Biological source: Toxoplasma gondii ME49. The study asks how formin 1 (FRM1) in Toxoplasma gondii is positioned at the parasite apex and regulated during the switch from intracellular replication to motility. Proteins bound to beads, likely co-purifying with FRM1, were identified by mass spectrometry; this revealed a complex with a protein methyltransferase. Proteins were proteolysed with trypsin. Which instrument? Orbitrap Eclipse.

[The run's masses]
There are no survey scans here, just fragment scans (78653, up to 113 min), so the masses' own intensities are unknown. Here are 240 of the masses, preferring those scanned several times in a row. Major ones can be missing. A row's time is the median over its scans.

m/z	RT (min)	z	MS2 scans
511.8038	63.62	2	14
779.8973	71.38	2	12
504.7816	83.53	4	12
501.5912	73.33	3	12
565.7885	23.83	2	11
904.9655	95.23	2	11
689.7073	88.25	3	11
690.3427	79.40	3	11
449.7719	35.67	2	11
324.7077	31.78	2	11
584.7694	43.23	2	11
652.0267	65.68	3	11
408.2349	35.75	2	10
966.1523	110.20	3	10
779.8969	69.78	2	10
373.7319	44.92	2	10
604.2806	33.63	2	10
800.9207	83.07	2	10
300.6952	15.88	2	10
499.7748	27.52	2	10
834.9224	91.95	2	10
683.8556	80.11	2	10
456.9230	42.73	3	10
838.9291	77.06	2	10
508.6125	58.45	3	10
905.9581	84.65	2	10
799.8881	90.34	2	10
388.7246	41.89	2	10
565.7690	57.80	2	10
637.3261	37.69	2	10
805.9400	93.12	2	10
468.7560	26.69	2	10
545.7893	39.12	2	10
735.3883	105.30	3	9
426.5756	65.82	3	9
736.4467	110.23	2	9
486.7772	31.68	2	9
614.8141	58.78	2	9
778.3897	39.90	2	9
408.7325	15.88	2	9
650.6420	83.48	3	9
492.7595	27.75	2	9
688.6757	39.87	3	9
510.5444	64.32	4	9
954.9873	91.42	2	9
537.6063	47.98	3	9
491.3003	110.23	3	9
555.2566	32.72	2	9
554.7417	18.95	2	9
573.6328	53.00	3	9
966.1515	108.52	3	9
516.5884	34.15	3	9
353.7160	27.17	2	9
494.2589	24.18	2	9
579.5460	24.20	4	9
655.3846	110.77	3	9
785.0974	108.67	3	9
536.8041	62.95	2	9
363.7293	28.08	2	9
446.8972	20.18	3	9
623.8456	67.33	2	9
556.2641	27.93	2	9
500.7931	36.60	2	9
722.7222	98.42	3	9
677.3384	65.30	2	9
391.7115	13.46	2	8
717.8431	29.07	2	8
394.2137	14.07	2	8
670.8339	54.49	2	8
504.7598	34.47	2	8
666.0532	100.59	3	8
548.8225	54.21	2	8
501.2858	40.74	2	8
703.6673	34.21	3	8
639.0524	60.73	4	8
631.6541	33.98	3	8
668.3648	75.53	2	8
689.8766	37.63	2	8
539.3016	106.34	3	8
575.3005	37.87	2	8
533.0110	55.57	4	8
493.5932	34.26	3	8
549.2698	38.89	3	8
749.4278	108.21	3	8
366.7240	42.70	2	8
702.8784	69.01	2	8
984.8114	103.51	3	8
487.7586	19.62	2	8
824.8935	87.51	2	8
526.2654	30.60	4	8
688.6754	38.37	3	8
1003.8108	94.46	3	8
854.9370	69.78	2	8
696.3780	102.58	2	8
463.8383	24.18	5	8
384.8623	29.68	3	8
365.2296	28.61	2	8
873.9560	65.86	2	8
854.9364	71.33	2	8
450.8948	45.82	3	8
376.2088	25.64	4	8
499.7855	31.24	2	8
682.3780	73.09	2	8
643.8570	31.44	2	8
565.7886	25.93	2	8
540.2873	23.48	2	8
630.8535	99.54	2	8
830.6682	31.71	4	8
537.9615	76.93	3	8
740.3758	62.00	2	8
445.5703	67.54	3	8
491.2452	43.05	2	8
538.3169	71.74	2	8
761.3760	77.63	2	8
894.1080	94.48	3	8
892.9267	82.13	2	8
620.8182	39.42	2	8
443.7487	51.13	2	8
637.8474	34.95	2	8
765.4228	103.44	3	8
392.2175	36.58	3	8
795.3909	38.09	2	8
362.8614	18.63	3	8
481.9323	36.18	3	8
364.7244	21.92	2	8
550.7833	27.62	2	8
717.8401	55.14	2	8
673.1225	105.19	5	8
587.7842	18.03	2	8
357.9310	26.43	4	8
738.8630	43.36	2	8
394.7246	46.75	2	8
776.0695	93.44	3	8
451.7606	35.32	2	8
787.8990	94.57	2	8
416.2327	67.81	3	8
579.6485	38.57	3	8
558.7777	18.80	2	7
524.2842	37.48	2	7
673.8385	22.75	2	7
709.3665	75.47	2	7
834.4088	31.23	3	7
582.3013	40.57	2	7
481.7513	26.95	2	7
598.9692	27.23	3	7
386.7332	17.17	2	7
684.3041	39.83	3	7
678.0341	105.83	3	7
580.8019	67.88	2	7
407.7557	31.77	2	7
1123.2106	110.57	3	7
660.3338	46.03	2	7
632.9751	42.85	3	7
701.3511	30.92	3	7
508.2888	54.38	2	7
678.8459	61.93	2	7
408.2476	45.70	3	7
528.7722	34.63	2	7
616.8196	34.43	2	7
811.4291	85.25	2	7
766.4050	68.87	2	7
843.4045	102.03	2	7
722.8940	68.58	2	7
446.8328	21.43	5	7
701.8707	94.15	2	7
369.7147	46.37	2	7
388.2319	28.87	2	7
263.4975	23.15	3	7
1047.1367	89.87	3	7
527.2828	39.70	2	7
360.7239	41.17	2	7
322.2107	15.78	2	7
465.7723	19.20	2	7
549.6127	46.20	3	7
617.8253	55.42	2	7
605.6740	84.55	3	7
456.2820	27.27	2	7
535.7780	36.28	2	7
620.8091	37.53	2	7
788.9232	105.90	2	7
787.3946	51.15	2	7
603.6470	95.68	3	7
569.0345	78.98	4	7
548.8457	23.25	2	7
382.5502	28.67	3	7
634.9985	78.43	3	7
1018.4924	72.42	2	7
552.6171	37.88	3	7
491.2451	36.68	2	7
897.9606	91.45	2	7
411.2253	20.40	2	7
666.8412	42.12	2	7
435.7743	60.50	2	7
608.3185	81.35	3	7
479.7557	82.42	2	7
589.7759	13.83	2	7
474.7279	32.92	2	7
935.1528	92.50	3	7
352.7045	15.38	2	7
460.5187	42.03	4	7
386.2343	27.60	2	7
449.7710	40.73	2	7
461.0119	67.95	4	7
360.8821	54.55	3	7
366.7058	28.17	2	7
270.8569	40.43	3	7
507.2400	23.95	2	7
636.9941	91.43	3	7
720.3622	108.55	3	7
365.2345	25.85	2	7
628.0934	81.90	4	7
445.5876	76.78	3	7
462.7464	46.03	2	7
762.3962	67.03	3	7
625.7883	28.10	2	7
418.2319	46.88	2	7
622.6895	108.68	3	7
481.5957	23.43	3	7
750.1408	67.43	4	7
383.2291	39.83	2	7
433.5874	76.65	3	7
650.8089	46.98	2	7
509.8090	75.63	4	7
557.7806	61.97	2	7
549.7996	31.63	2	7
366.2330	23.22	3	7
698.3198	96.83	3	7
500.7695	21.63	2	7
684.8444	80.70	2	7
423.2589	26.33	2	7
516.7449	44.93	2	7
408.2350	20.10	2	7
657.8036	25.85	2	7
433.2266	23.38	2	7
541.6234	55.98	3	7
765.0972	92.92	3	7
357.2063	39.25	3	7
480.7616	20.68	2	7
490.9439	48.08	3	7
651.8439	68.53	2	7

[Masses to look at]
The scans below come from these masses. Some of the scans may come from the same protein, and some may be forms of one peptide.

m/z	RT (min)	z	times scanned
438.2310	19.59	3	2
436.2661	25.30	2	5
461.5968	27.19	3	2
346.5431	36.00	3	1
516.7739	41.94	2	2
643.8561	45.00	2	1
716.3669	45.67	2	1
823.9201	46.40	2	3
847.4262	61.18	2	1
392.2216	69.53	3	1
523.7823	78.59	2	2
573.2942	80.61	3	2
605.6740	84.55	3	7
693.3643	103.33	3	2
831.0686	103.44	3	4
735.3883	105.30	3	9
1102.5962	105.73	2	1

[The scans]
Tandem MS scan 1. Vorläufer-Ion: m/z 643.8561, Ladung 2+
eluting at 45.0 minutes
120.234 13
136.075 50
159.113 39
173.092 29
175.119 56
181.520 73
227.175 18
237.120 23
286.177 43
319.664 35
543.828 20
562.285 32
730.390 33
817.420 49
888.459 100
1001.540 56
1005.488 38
Ions assigned: y1 +R (175.119), y7 (730.390), y8 +S (817.420), y9 +A (888.459), y10 +L (1001.540), b2 +TA (173.092), b3 +I (286.177), int(IL) (227.175)
Candidate peptides:
- TAILASANPVSSR [99%]

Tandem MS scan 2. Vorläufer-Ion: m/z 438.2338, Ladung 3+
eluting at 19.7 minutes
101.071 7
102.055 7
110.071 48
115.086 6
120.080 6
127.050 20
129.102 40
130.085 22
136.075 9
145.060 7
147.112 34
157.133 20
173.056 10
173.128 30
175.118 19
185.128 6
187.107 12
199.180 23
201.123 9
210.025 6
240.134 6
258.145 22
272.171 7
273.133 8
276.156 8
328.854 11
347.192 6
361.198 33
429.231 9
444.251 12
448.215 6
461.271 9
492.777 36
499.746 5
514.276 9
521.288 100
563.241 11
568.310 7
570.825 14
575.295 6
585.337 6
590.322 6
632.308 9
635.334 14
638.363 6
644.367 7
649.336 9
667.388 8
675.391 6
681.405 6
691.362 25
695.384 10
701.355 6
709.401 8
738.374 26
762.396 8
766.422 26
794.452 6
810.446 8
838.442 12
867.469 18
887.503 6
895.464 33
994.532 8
Ions assigned: y1 +K (147.112), y2 +E (276.156), y3 +A (347.192), y6 +PSL (644.367), y8 +SR (887.503), y8++ (444.251), y9++ +P (492.777), y10++ +G (521.288), y11++ +V (570.825), b2 +GD (173.056), y1-H2O (129.102), y1-NH3 (130.085), y2-H2O (258.145), a2 (145.060), int(PSRPSL) (638.363), imm E (102.055)
Candidate peptides:
- GDVGPSRPSLAEK [99%]

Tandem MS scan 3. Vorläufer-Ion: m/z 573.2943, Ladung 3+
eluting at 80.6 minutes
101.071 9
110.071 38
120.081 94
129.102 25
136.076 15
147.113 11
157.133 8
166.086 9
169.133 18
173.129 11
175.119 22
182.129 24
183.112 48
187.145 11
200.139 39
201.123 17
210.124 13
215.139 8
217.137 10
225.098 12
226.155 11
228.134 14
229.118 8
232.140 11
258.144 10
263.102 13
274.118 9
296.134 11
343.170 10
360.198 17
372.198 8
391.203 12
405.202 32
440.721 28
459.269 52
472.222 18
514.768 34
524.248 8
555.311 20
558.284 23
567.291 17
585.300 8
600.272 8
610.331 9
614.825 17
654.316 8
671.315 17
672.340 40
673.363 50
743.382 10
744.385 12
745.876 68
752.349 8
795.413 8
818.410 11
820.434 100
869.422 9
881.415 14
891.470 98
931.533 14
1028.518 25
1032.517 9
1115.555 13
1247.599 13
Ions assigned: y1 +R (175.119), y2 +G (232.140), y3 +Q (360.198), y4 +V (459.269), y6 +VD (673.363), y7 +F (820.434), y8 +A (891.470), y9 +H (1028.518), y9++ (514.768), y10 +S (1115.555), y10++ (558.284), y11++ +I (614.825), y12++ +D (672.340), y13++ +F (745.876), y14++ +V (795.413), b2 +QV (228.134), y3-NH3 (343.170), b2-H2O (210.124), b4-H2O (472.222), b5-H2O (585.300), b7-H2O++ (405.202), b8-NH3 (881.415), b8-H2O++ (440.721), a1 (101.071), a2 (200.139), prec-H2O+++ (567.291), int(IS-CO) (173.129), int(IS-H2O) (183.112), int(IS) (201.123), int(SH) (225.098), int(DI) (229.118), int(FD) (263.102), int(SHA) (296.134), imm H (110.071), imm F (120.081)
Candidate peptides:
- QVFDISHAFVDVQGR [99%]

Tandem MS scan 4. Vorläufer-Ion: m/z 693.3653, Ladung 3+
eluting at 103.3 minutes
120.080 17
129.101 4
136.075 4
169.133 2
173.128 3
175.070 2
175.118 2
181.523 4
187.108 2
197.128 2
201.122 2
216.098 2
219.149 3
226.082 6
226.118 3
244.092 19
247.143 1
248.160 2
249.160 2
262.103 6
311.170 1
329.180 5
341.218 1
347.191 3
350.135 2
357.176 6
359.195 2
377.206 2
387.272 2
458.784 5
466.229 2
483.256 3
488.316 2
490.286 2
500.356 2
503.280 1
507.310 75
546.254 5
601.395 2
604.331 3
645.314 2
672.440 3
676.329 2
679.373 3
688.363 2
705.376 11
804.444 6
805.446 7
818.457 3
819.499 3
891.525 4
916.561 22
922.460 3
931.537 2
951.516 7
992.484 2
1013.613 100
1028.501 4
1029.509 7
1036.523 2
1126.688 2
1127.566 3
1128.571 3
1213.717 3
Ions assigned: y2 +TK (248.160), y3 +E (377.206), y4 +L (490.286), y5 +N (604.331), y6 +T (705.376), y7 +V (804.444), y8 +F (951.516), b2 +LS (201.122), b5 +GPQ (483.256), b7 +PV (679.373), b10 +SFD (1028.501), b11 +V (1127.566), y1-H2O (129.101), y3-H2O (359.195), b5-NH3 (466.229), a2 (173.128), imm F (120.080), b11 isotope (1128.571)
Candidate peptides:
- LSGPQPVSFDVFVTNLETK [99%]

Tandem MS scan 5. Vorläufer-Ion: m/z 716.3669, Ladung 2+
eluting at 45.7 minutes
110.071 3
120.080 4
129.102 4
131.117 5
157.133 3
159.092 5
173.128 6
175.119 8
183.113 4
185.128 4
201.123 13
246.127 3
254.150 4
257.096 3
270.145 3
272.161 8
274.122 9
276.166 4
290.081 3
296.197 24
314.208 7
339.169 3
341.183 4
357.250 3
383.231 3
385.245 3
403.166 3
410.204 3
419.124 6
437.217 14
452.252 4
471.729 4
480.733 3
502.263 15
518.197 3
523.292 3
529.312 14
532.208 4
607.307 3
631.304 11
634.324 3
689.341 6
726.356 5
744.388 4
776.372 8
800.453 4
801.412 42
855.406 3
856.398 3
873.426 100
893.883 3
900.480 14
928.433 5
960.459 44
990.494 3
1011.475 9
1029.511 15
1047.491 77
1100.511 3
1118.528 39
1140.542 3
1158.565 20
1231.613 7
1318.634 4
Ions assigned: y1 +R (175.119), y5 (529.312), y6 +C(cam) (689.341), y7 +S (776.372), y8 +P (873.426), y8++ (437.217), y9 +S (960.459), y9++ (480.733), y10 +S (1047.491), y11 +A (1118.528), y12 +L (1231.613), y13 +S (1318.634), b2 +LS (201.123), b3 +L (314.208), b4 +A (385.245), y8-NH3 (856.398), y9-H2O++ (471.729), y11-H2O (1100.511), y12-H2O++ (607.307), b2-H2O (183.113), b3-H2O (296.197), b12-H2O (1140.542), a2 (173.128), a4 (357.250), int(LA-CO) (157.133), int(LA) (185.128), int(SLA-H2O) (254.150), int(SLA) (272.161)
Candidate peptides:
- LSLASSPSC(cam)PASVR [99%]

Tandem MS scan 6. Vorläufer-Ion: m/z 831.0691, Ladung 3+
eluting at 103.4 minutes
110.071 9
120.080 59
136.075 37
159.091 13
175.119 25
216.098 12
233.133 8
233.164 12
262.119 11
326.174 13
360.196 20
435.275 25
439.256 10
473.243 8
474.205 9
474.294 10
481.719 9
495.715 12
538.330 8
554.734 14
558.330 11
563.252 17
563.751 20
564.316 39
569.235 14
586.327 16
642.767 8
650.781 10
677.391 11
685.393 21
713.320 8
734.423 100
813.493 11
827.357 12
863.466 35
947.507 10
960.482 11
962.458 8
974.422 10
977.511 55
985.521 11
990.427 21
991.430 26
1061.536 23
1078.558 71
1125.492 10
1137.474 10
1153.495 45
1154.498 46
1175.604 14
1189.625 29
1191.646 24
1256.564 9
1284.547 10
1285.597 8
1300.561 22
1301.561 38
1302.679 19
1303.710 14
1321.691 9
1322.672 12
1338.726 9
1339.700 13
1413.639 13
Ions assigned: y1 +R (175.119), y3 +FL (435.275), y4 +E (564.316), y6 +GI (734.423), y7 +E (863.466), y8 +N (977.511), y9 +T (1078.558), y10 +L (1191.646), y11 +F (1338.726), b2 +FN (262.119), b5 +WQH (713.320), b6 +N (827.357), b7 +Y (990.427), b7++ (495.715), b8 +Y (1153.495), b9 +F (1300.561), b9++ (650.781), b10 +L (1413.639), y8-NH3 (960.482), y9-NH3 (1061.536), y11-NH3 (1321.691), a8 (1125.492), int(TN) (216.098), int(YYF) (474.205), imm H (110.071), imm F (120.080), imm Y (136.075), imm W (159.091), b7 isotope (991.430), b8 isotope (1154.498)
Candidate peptides:
- FNWQHNYYFLTNEGIEFLR [99%]

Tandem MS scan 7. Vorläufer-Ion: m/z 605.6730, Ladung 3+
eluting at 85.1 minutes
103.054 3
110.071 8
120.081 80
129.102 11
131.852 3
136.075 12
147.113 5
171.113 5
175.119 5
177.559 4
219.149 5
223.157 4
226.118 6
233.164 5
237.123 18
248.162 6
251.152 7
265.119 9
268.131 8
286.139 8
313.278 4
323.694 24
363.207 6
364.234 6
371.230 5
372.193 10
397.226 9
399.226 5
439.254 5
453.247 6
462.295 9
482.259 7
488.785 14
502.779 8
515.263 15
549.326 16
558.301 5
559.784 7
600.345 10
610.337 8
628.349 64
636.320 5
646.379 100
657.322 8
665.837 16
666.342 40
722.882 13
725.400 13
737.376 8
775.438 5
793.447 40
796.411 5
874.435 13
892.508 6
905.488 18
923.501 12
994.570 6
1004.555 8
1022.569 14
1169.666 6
Ions assigned: y1 +K (147.113), y2 +T (248.162), y4 +TL (462.295), y5 +S (549.326), y6 +P (646.379), y6++ (323.694), y7 +F (793.447), y7++ (397.226), y8 +V (892.508), b2 +TY (265.119), b4 +LH (515.263), b5 +L (628.349), b6 +P (725.400), b6++ (363.207), b8 +PT (923.501), b9 +V (1022.569), y1-H2O (129.102), y7-H2O (775.438), y11-H2O (1169.666), b5-H2O (610.337), b8-H2O (905.488), b8-H2O++ (453.247), b9-H2O (1004.555), b9-H2O++ (502.779), a2 (237.123), a9 (994.570), int(LH-CO) (223.157), int(LH) (251.152), int(PST-H2O) (268.131), int(PST) (286.139), int(LHL) (364.234), int(PSTL) (399.226), imm H (110.071), imm F (120.081), imm Y (136.075)
Candidate peptides:
- TYLHLPPTVFPSTLTK [99%]

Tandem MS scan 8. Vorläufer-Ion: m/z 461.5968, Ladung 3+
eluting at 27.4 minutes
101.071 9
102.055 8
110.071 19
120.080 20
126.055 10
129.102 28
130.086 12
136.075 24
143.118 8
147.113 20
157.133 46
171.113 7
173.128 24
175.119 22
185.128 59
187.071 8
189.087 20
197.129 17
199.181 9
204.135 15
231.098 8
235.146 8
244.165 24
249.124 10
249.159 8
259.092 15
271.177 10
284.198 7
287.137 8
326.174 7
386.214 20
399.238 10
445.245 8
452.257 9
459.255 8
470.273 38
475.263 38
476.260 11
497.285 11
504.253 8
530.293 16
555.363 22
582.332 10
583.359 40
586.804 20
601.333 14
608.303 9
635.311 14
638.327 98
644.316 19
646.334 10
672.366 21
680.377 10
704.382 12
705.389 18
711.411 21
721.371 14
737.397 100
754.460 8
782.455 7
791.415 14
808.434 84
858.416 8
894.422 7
Ions assigned: y1 +K (147.113), y2 +P (244.165), y4 +SQ (459.255), y5 +A (530.293), y6 +A (601.333), y7 +A (672.366), b3 +RLE (399.238), b4 +A (470.273), b5 +L (583.359), b6 +Q (711.411), b7 +A (782.455), y1-H2O (129.102), y1-NH3 (130.086), b4-H2O (452.257), a5 (555.363), a7 (754.460), int(ASQ) (287.137), imm Q (101.071), imm E (102.055)
Candidate peptides:
- RLEALQAAASQPK [99%]

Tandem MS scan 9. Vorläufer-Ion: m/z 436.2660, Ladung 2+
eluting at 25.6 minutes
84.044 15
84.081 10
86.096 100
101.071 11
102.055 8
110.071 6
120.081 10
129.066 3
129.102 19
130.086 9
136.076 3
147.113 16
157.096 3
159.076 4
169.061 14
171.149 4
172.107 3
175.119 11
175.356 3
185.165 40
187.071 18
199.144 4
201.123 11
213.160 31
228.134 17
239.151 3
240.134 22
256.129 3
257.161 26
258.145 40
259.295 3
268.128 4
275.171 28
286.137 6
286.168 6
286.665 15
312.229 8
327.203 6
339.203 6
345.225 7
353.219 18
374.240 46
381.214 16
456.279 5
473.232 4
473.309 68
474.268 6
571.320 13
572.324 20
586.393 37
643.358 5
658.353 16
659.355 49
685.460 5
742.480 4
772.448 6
Ions assigned: y1 +K (147.113), y2 +Q (275.171), y3 +V (374.240), y4 +V (473.309), y5 +I (586.393), y6 +V (685.460), y7 +G (742.480), b2 +EG (187.071), b3 +V (286.137), y1-H2O (129.102), y1-NH3 (130.086), y2-H2O (257.161), y4-NH3 (456.279), b2-H2O (169.061), b3-H2O (268.128), b4-H2O (381.214), a1 (102.055), a2 (159.076), a3 (258.145), int(GV) (157.096), int(VV-CO) (171.149), int(VI-CO) (185.165), int(VV) (199.144), int(VI) (213.160), int(VQ) (228.134), int(VIV) (312.229), int(VVQ) (327.203), imm E-H2O (84.044), imm K-NH3 (84.081), imm L/I (86.096), imm Q (101.071)
Candidate peptides:
- EGVIVVQK [99%]

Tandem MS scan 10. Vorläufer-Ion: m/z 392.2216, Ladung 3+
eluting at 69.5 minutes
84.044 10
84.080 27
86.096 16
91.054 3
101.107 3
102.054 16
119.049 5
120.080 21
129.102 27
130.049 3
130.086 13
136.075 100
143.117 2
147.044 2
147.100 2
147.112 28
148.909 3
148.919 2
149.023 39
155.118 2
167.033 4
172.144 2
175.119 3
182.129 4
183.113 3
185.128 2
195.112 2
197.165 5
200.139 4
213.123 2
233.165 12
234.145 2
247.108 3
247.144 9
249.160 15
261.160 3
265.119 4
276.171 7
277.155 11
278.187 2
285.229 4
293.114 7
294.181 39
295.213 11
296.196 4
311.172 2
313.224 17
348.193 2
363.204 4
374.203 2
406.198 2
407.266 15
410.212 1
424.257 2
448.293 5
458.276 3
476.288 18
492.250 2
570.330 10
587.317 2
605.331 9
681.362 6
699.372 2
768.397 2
Ions assigned: y1 +K (147.112), y2 +F (294.181), y3 +L (407.266), y4 +Y (570.330), y5 +E (699.372), b2 +KA (200.139), b3 +I (313.224), b4 +Y (476.288), b5 +E (605.331), b6 +Y (768.397), y1-H2O (129.102), y1-NH3 (130.086), y2-H2O (276.171), y2-NH3 (277.155), y5-H2O (681.362), b2-H2O (182.129), b2-NH3 (183.113), b3-H2O (295.213), b3-NH3 (296.196), b4-H2O (458.276), b5-H2O (587.317), a1 (101.107), a2 (172.144), a3 (285.229), a4 (448.293), int(AI) (185.128), int(LF-CO) (233.165), int(LF) (261.160), int(YE-CO) (265.119), int(YE) (293.114), int(AIY) (348.193), int(IYE) (406.198), imm E-H2O (84.044), imm K-NH3 (84.080), imm L/I (86.096), imm E (102.054), imm F (120.080), imm Y (136.075)
Candidate peptides:
- KAIYEYLFK [99%]

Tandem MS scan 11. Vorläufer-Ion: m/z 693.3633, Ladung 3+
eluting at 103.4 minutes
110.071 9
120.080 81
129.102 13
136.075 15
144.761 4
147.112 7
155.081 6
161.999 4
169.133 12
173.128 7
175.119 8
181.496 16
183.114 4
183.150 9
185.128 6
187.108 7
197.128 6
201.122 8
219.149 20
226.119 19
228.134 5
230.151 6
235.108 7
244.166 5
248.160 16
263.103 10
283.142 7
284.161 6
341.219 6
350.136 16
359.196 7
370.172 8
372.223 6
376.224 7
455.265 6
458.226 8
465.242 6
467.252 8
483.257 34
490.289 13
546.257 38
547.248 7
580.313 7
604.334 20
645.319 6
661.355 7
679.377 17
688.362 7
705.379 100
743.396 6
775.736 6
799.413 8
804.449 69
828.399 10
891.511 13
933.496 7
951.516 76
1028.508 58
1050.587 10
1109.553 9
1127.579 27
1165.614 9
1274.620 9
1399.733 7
The same precursor as scan 4 and at about the same time. Recurring here: that scan's b10, b11, y2, y4, y5, y6, y7 and y8.
Ions assigned: y1 +K (147.112), y2 +T (248.160), y4 +LE (490.289), y5 +N (604.334), y6 +T (705.379), y7 +V (804.449), y8 +F (951.516), y9 +V (1050.587), y10 +D (1165.614), b2 +LS (201.122), b5 +GPQ (483.257), b6 +P (580.313), b7 +V (679.377), b10 +SFD (1028.508), b11 +V (1127.579), y1-H2O (129.102), y3-H2O (359.196), y6-NH3 (688.362), y8-H2O (933.496), y8-H2O++ (467.252), b2-H2O (183.114), b5-H2O (465.242), b11-H2O (1109.553), a2 (173.128), a3 (230.151), a5 (455.265), int(GP) (155.081), int(PV-CO) (169.133), int(VS) (187.108), int(PV) (197.128), int(PQ) (226.119), int(NL) (228.134), int(SF) (235.108), int(FD) (263.103), int(GPQ) (283.142), int(PVS) (284.161), int(SFD) (350.136), int(SGPQ) (370.172), int(TNLE) (458.226), int(PVSFD) (546.257), imm F (120.080)
Candidate peptides:
- LSGPQPVSFDVFVTNLETK [99%]

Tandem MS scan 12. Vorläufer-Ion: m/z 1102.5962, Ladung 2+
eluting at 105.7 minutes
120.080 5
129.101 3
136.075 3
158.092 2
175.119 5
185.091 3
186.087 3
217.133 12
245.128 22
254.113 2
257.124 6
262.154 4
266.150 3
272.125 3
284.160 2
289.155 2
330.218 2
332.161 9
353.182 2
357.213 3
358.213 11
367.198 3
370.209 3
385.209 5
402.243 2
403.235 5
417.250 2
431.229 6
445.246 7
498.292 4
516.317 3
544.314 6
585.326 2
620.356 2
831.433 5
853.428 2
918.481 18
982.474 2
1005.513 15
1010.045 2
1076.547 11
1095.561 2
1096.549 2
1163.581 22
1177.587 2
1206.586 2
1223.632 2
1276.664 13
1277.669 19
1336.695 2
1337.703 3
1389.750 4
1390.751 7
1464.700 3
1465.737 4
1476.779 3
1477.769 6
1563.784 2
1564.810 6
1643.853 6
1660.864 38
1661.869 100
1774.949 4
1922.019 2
Ions assigned: y1 +R (175.119), y3 +QV (402.243), y5 +AF (620.356), y8 +PSN (918.481), y9 +S (1005.513), y10 +A (1076.547), y11 +S (1163.581), y12 +L (1276.664), y13 +L (1389.750), y14 +S (1476.779), y16 +PS (1660.864), b3 +VSP (284.160), b4 +F (431.229), b5 +L (544.314), y1-NH3 (158.092), b3-H2O (266.150), a4 (403.235), a5 (516.317), int(PSS-H2O) (254.113), int(PSS) (272.125), int(SPF) (332.161), int(PFL) (358.213), int(LPSS) (385.209), int(SPFL) (445.246), int(PSSLL) (498.292), int(PSSLLS) (585.326), imm F (120.080), y12 isotope (1277.669), y13 isotope (1390.751)
Candidate peptides:
- VSPFLPSSLLSASPSNAFQVR [90%]

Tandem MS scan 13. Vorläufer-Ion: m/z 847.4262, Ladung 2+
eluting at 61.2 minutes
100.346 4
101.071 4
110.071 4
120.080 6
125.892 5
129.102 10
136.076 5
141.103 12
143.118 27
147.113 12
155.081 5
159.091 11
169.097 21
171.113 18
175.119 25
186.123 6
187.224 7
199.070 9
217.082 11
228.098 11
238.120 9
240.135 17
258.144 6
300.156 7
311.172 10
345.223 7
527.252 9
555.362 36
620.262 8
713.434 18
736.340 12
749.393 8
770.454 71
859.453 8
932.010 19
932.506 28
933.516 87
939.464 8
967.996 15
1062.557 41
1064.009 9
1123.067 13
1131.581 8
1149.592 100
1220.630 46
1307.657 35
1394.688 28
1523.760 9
Ions assigned: y1 +R (175.119), y3 +AV (345.223), y5 +PL (555.362), y7 +GT (713.434), y8 +G (770.454), y9 +Y (933.516), y10 +E (1062.557), y11 +S (1149.592), y12 +A (1220.630), y13 +S (1307.657), y14 +S (1394.688), b2 +GL (171.113), b3 +E (300.156), y11-H2O (1131.581), b6-H2O (527.252), a2 (143.118), int(ES-H2O) (199.070), int(ES) (217.082), imm Y (136.076)
Candidate peptides:
- GLESSASEYGGTPLAVR [99%]

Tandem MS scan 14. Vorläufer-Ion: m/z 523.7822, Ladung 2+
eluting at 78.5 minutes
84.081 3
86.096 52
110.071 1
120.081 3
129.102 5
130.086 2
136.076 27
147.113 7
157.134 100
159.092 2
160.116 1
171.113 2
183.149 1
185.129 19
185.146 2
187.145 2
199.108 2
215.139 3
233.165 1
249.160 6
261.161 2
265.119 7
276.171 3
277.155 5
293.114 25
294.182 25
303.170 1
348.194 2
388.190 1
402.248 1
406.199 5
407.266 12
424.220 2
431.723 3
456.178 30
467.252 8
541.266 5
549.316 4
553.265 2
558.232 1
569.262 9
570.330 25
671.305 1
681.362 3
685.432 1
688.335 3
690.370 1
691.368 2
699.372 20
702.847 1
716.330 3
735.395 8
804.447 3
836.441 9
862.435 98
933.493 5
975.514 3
Against scan 10, this peptide measures about 128.09 Da lighter. Shared peaks include scan 10's y1, y2, y3, y4 and y5. Moved by the same mass: scan 10's b3 to 185.129 (b2 here), b4 to 348.194 (b3 here).
Ions assigned: y1 +K (147.113), y2 +F (294.182), y3 +L (407.266), y4 +Y (570.330), y5 +E (699.372), y6 +Y (862.435), y6++ (431.723), y7 +I (975.514), b2 +AI (185.129), b3 +Y (348.194), y1-H2O (129.102), y1-NH3 (130.086), y2-H2O (276.171), y2-NH3 (277.155), y5-H2O (681.362), a2 (157.134), int(LF-CO) (233.165), int(LF) (261.161), int(YE-CO) (265.119), int(YE) (293.114), int(IYE-H2O) (388.190), int(IYE) (406.199), int(YEY) (456.178), int(EYLF) (553.265), int(IYEY) (569.262), imm K-NH3 (84.081), imm L/I (86.096), imm F (120.081), imm Y (136.076)
Candidate peptides:
- AIYEYLFK [99%]
Apparently also in the isolation window: IPTWFLNR, charge 2, m/z 523.79; its peaks: y3 (402.248), y4 (549.316), y5 (735.395), y6 (836.441), y7 (933.493)

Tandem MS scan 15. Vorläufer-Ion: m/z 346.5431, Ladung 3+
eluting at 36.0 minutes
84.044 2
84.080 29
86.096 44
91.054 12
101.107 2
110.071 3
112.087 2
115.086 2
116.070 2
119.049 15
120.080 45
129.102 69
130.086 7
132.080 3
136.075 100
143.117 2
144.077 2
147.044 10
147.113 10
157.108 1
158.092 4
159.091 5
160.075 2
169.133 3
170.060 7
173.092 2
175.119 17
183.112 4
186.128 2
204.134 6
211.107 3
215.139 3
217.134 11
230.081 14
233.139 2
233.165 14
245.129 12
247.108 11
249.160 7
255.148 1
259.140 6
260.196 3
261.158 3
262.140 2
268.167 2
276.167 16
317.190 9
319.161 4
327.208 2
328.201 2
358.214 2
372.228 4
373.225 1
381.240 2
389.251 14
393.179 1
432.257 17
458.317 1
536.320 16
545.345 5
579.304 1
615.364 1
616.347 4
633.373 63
Ions assigned: y1 +R (175.119), y2 +T (276.167), y3 +I (389.251), y4 +F (536.320), y5 +P (633.373), y5++ (317.190), y6++ +K (381.240), b7++ (432.257), y1-H2O (157.108), y1-NH3 (158.092), y3-NH3 (372.228), y5-H2O (615.364), y5-NH3 (616.347), a2 (249.160), int(IT) (215.139), int(PF-CO) (217.134), int(FI-CO) (233.165), int(PF) (245.129), int(FI) (261.158), int(PFI) (358.214), int(KPF) (373.225), imm K-NH3 (84.080), imm L/I (86.096), imm K (101.107), imm R-NH3 (112.087), imm F (120.080), imm Y (136.075)
Candidate peptides:
- YIKPFITR [99%]

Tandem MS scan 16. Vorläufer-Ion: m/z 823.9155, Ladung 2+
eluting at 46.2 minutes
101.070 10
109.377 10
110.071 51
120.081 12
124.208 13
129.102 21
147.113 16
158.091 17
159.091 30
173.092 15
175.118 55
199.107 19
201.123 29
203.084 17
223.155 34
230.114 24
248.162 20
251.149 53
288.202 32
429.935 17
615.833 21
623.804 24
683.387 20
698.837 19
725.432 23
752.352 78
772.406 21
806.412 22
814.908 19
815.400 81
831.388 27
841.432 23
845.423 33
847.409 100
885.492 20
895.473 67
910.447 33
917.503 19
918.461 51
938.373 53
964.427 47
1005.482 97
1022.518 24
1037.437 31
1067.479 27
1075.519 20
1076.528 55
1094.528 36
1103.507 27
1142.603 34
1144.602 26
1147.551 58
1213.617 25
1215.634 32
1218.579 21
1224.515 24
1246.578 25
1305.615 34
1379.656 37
Ions assigned: y1 +R (175.118), y8 (847.409), y9 +A (918.461), y10 +S (1005.482), y11 +A (1076.528), y12 +A (1147.551), y13 +A (1218.579), y14 +S (1305.615), y1-NH3 (158.091), a2 (201.123), prec-H2O++ (814.908), prec-NH3++ (815.400), int(SAA) (230.114), imm Q (101.070)
Candidate peptides:
- EVLSAAASAPGQSAMTR [98%]

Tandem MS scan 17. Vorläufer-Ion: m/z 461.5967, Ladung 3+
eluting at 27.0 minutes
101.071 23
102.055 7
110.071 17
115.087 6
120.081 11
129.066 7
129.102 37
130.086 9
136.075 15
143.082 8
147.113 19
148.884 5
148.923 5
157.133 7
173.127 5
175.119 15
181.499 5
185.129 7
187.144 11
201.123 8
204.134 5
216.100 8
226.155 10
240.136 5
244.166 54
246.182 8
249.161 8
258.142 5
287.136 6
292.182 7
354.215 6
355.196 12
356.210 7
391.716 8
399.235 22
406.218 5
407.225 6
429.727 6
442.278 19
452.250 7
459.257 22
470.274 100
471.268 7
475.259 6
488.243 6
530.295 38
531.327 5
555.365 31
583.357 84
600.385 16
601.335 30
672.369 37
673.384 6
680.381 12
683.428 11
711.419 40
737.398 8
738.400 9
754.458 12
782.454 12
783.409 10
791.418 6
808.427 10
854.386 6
Same precursor as scan 8 and at about the same time. Shared peaks include scan 8's b6, b7, y1, y2, y4, y5, y6 and y7.
Ions assigned: y1 +K (147.113), y2 +P (244.166), y4 +SQ (459.257), y5 +A (530.295), y6 +A (601.335), y7 +A (672.369), b3 +RLE (399.235), b4 +A (470.274), b5 +L (583.357), b5++ (292.182), b6 +Q (711.419), b6++ (356.210), b7 +A (782.454), y1-H2O (129.102), y1-NH3 (130.086), y2-H2O (226.155), y3-H2O (354.215), y3-NH3 (355.196), y8-H2O++ (391.716), a4 (442.278), a5 (555.365), a7 (754.458), int(AA-CO) (115.087), int(AA) (143.082), int(AL-CO) (157.133), int(AL) (185.129), int(SQ) (216.100), int(ASQ) (287.136), imm Q (101.071), imm E (102.055)
Candidate peptides:
- RLEALQAAASQPK [99%]

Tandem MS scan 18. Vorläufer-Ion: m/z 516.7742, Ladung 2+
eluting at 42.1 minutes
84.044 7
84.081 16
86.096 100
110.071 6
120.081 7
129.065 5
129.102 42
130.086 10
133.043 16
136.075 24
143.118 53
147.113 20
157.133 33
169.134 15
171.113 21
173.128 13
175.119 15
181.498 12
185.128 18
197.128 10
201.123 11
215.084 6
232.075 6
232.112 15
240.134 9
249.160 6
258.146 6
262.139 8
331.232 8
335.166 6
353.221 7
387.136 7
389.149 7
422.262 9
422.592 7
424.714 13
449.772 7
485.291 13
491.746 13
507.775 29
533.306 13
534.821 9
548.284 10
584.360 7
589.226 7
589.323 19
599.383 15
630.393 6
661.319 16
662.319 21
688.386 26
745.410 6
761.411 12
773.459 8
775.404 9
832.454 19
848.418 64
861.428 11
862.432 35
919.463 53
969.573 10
Ions assigned: y1 +K (147.113), y3 +AL (331.232), y5 +EE (589.323), y6 +V (688.386), y7 +C(cam) (848.418), y7++ (424.714), y8 +A (919.463), b2 +LA (185.128), y1-H2O (129.102), y1-NH3 (130.086), a2 (157.133), prec-H2O++ (507.775), int(C(cam)VE) (389.149), imm E-H2O (84.044), imm K-NH3 (84.081), imm L/I (86.096), imm C(cam) (133.043)
Candidate peptides:
- LAC(cam)VEEALK [99%]

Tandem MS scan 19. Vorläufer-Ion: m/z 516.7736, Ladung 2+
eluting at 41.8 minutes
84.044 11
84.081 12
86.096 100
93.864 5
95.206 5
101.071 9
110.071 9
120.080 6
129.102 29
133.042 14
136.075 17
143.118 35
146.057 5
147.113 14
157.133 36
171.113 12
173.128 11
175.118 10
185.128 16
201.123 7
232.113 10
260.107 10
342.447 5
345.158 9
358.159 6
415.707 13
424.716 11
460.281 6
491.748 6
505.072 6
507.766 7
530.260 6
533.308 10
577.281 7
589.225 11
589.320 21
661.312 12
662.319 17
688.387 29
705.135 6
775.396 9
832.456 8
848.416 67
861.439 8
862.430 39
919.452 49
The same precursor as scan 18 and at about the same time. The peaks in common include that scan's b2, y1, y5, y6, y7, y7++ and y8.
Ions assigned: y1 +K (147.113), y4 +EAL (460.281), y5 +E (589.320), y6 +V (688.387), y7 +C(cam) (848.416), y7++ (424.716), y8 +A (919.452), b2 +LA (185.128), b3 +C(cam) (345.158), y1-H2O (129.102), y7-H2O++ (415.707), a2 (157.133), prec-H2O++ (507.766), int(C(cam)V-CO) (232.113), int(C(cam)V) (260.107), int(VEE) (358.159), imm E-H2O (84.044), imm K-NH3 (84.081), imm L/I (86.096), imm C(cam) (133.042)
Candidate peptides:
- LAC(cam)VEEALK [99%]

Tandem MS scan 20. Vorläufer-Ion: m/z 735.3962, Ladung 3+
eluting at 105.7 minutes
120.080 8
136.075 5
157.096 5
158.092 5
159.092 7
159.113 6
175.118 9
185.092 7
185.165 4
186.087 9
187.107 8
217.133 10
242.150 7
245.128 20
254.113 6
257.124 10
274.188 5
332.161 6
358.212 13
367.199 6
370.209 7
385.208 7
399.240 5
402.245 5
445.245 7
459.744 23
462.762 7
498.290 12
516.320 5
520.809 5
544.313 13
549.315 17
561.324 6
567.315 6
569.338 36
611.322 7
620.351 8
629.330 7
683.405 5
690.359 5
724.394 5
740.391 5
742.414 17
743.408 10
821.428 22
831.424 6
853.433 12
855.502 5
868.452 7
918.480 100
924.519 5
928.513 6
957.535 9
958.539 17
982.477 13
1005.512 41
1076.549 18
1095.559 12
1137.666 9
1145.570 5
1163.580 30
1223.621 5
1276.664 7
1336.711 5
The same neutral mass as scan 12, in a different charge state and at about the same time. Recurring here: that scan's y1, y3, y5, y8, y9, y10, y11 and y12.
Ions assigned: y1 +R (175.118), y2 +V (274.188), y3 +Q (402.245), y4 +F (549.315), y5 +A (620.351), y7 +SN (821.428), y8 +P (918.480), y8++ (459.744), y9 +S (1005.512), y10 +A (1076.549), y11 +S (1163.580), y12 +L (1276.664), b2 +VS (187.107), b5 +PFL (544.313), b9 (928.513), y1-NH3 (158.092), y11-H2O (1145.570), a2 (159.113), a5 (516.320), int(SP-CO) (157.096), int(SP) (185.092), int(PF-CO) (217.133), int(PF) (245.128), int(SPF) (332.161), int(PFL) (358.212), int(LPSS) (385.208), int(SPFL) (445.245), int(PSSLL) (498.290), int(PFLPSS) (629.330), imm F (120.080)
Candidate peptides:
- VSPFLPSSLLSASPSNAFQVR [99%]
Apparently also in the isolation window: NAALEQLQLQLEYETAELK, charge 3, m/z 735.39; its peaks: b2 (186.087), b3 (257.124), b4 (370.209), y5 (561.324), b7 (740.391), y7 (853.433), b8 (868.452), y8 (982.477), y9 (1095.559), y10 (1223.621)

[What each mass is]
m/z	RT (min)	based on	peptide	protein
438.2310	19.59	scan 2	GDVGPSRPSLAEK	Elongation of fatty acids protein (S8F9W9)
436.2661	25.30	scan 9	EGVIVVQK	RPS10
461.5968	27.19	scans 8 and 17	RLEALQAAASQPK	Uncharacterized protein (A0A7J6K6B6)
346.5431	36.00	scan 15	YIKPFITR	Elongation of fatty acids protein (S8F9W9)
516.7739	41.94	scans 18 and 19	LAC(cam)VEEALK	Uncharacterized protein (A0A7J6K6B6)
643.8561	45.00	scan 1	TAILASANPVSSR	DNA helicase (S8EMY3)
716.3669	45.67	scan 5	LSLASSPSC(cam)PASVR	Uncharacterized protein (S8GEE6)
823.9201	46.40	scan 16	EVLSAAASAPGQSAMTR	DNA helicase (S8EMY3)
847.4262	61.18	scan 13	GLESSASEYGGTPLAVR	DNA helicase (S8EMY3)
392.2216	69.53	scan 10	KAIYEYLFK	RPS10
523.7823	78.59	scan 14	AIYEYLFK	RPS10
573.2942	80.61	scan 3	QVFDISHAFVDVQGR	Uncharacterized protein (A0A7J6K6B6)
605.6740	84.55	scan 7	TYLHLPPTVFPSTLTK	RPS10
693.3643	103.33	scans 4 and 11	LSGPQPVSFDVFVTNLETK	Uncharacterized protein (S8GEE6)
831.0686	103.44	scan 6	FNWQHNYYFLTNEGIEFLR	RPS10
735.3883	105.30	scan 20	VSPFLPSSLLSASPSNAFQVR	Uncharacterized protein (A0A7J6K6B6)
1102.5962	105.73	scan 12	VSPFLPSSLLSASPSNAFQVR	Uncharacterized protein (A0A7J6K6B6)

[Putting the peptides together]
- Scans 1, 13 and 16: 3 peptides of DNA helicase (TGME49_219700, S8EMY3). These scans cover residues 116-132, 736-748 and 942-958 of its 1014 residues.
- Scans 2 and 15: 2 peptides of Elongation of fatty acids protein (TGME49_242380, S8F9W9). These scans cover residues 113-125 and 261-268 of its 350 residues.
- Scans 3, 8, 12, 17, 18, 19 and 20: 4 peptides of Uncharacterized protein (TGRH88_081340, A0A7J6K6B6). These scans cover residues 40-73, 344-358 and 402-410 of its 583 residues.
- Scans 4, 5 and 11: 2 peptides of Uncharacterized protein (TGME49_234390, S8GEE6). These scans cover residues 63-76 and 115-133 of its 425 residues.
- Scans 6, 7, 9, 10 and 14: 5 peptides of Ribosomal protein RPS10 (RPS10, A0A125YIP8). These scans cover residues 17-33 and 67-101 of its 152 residues.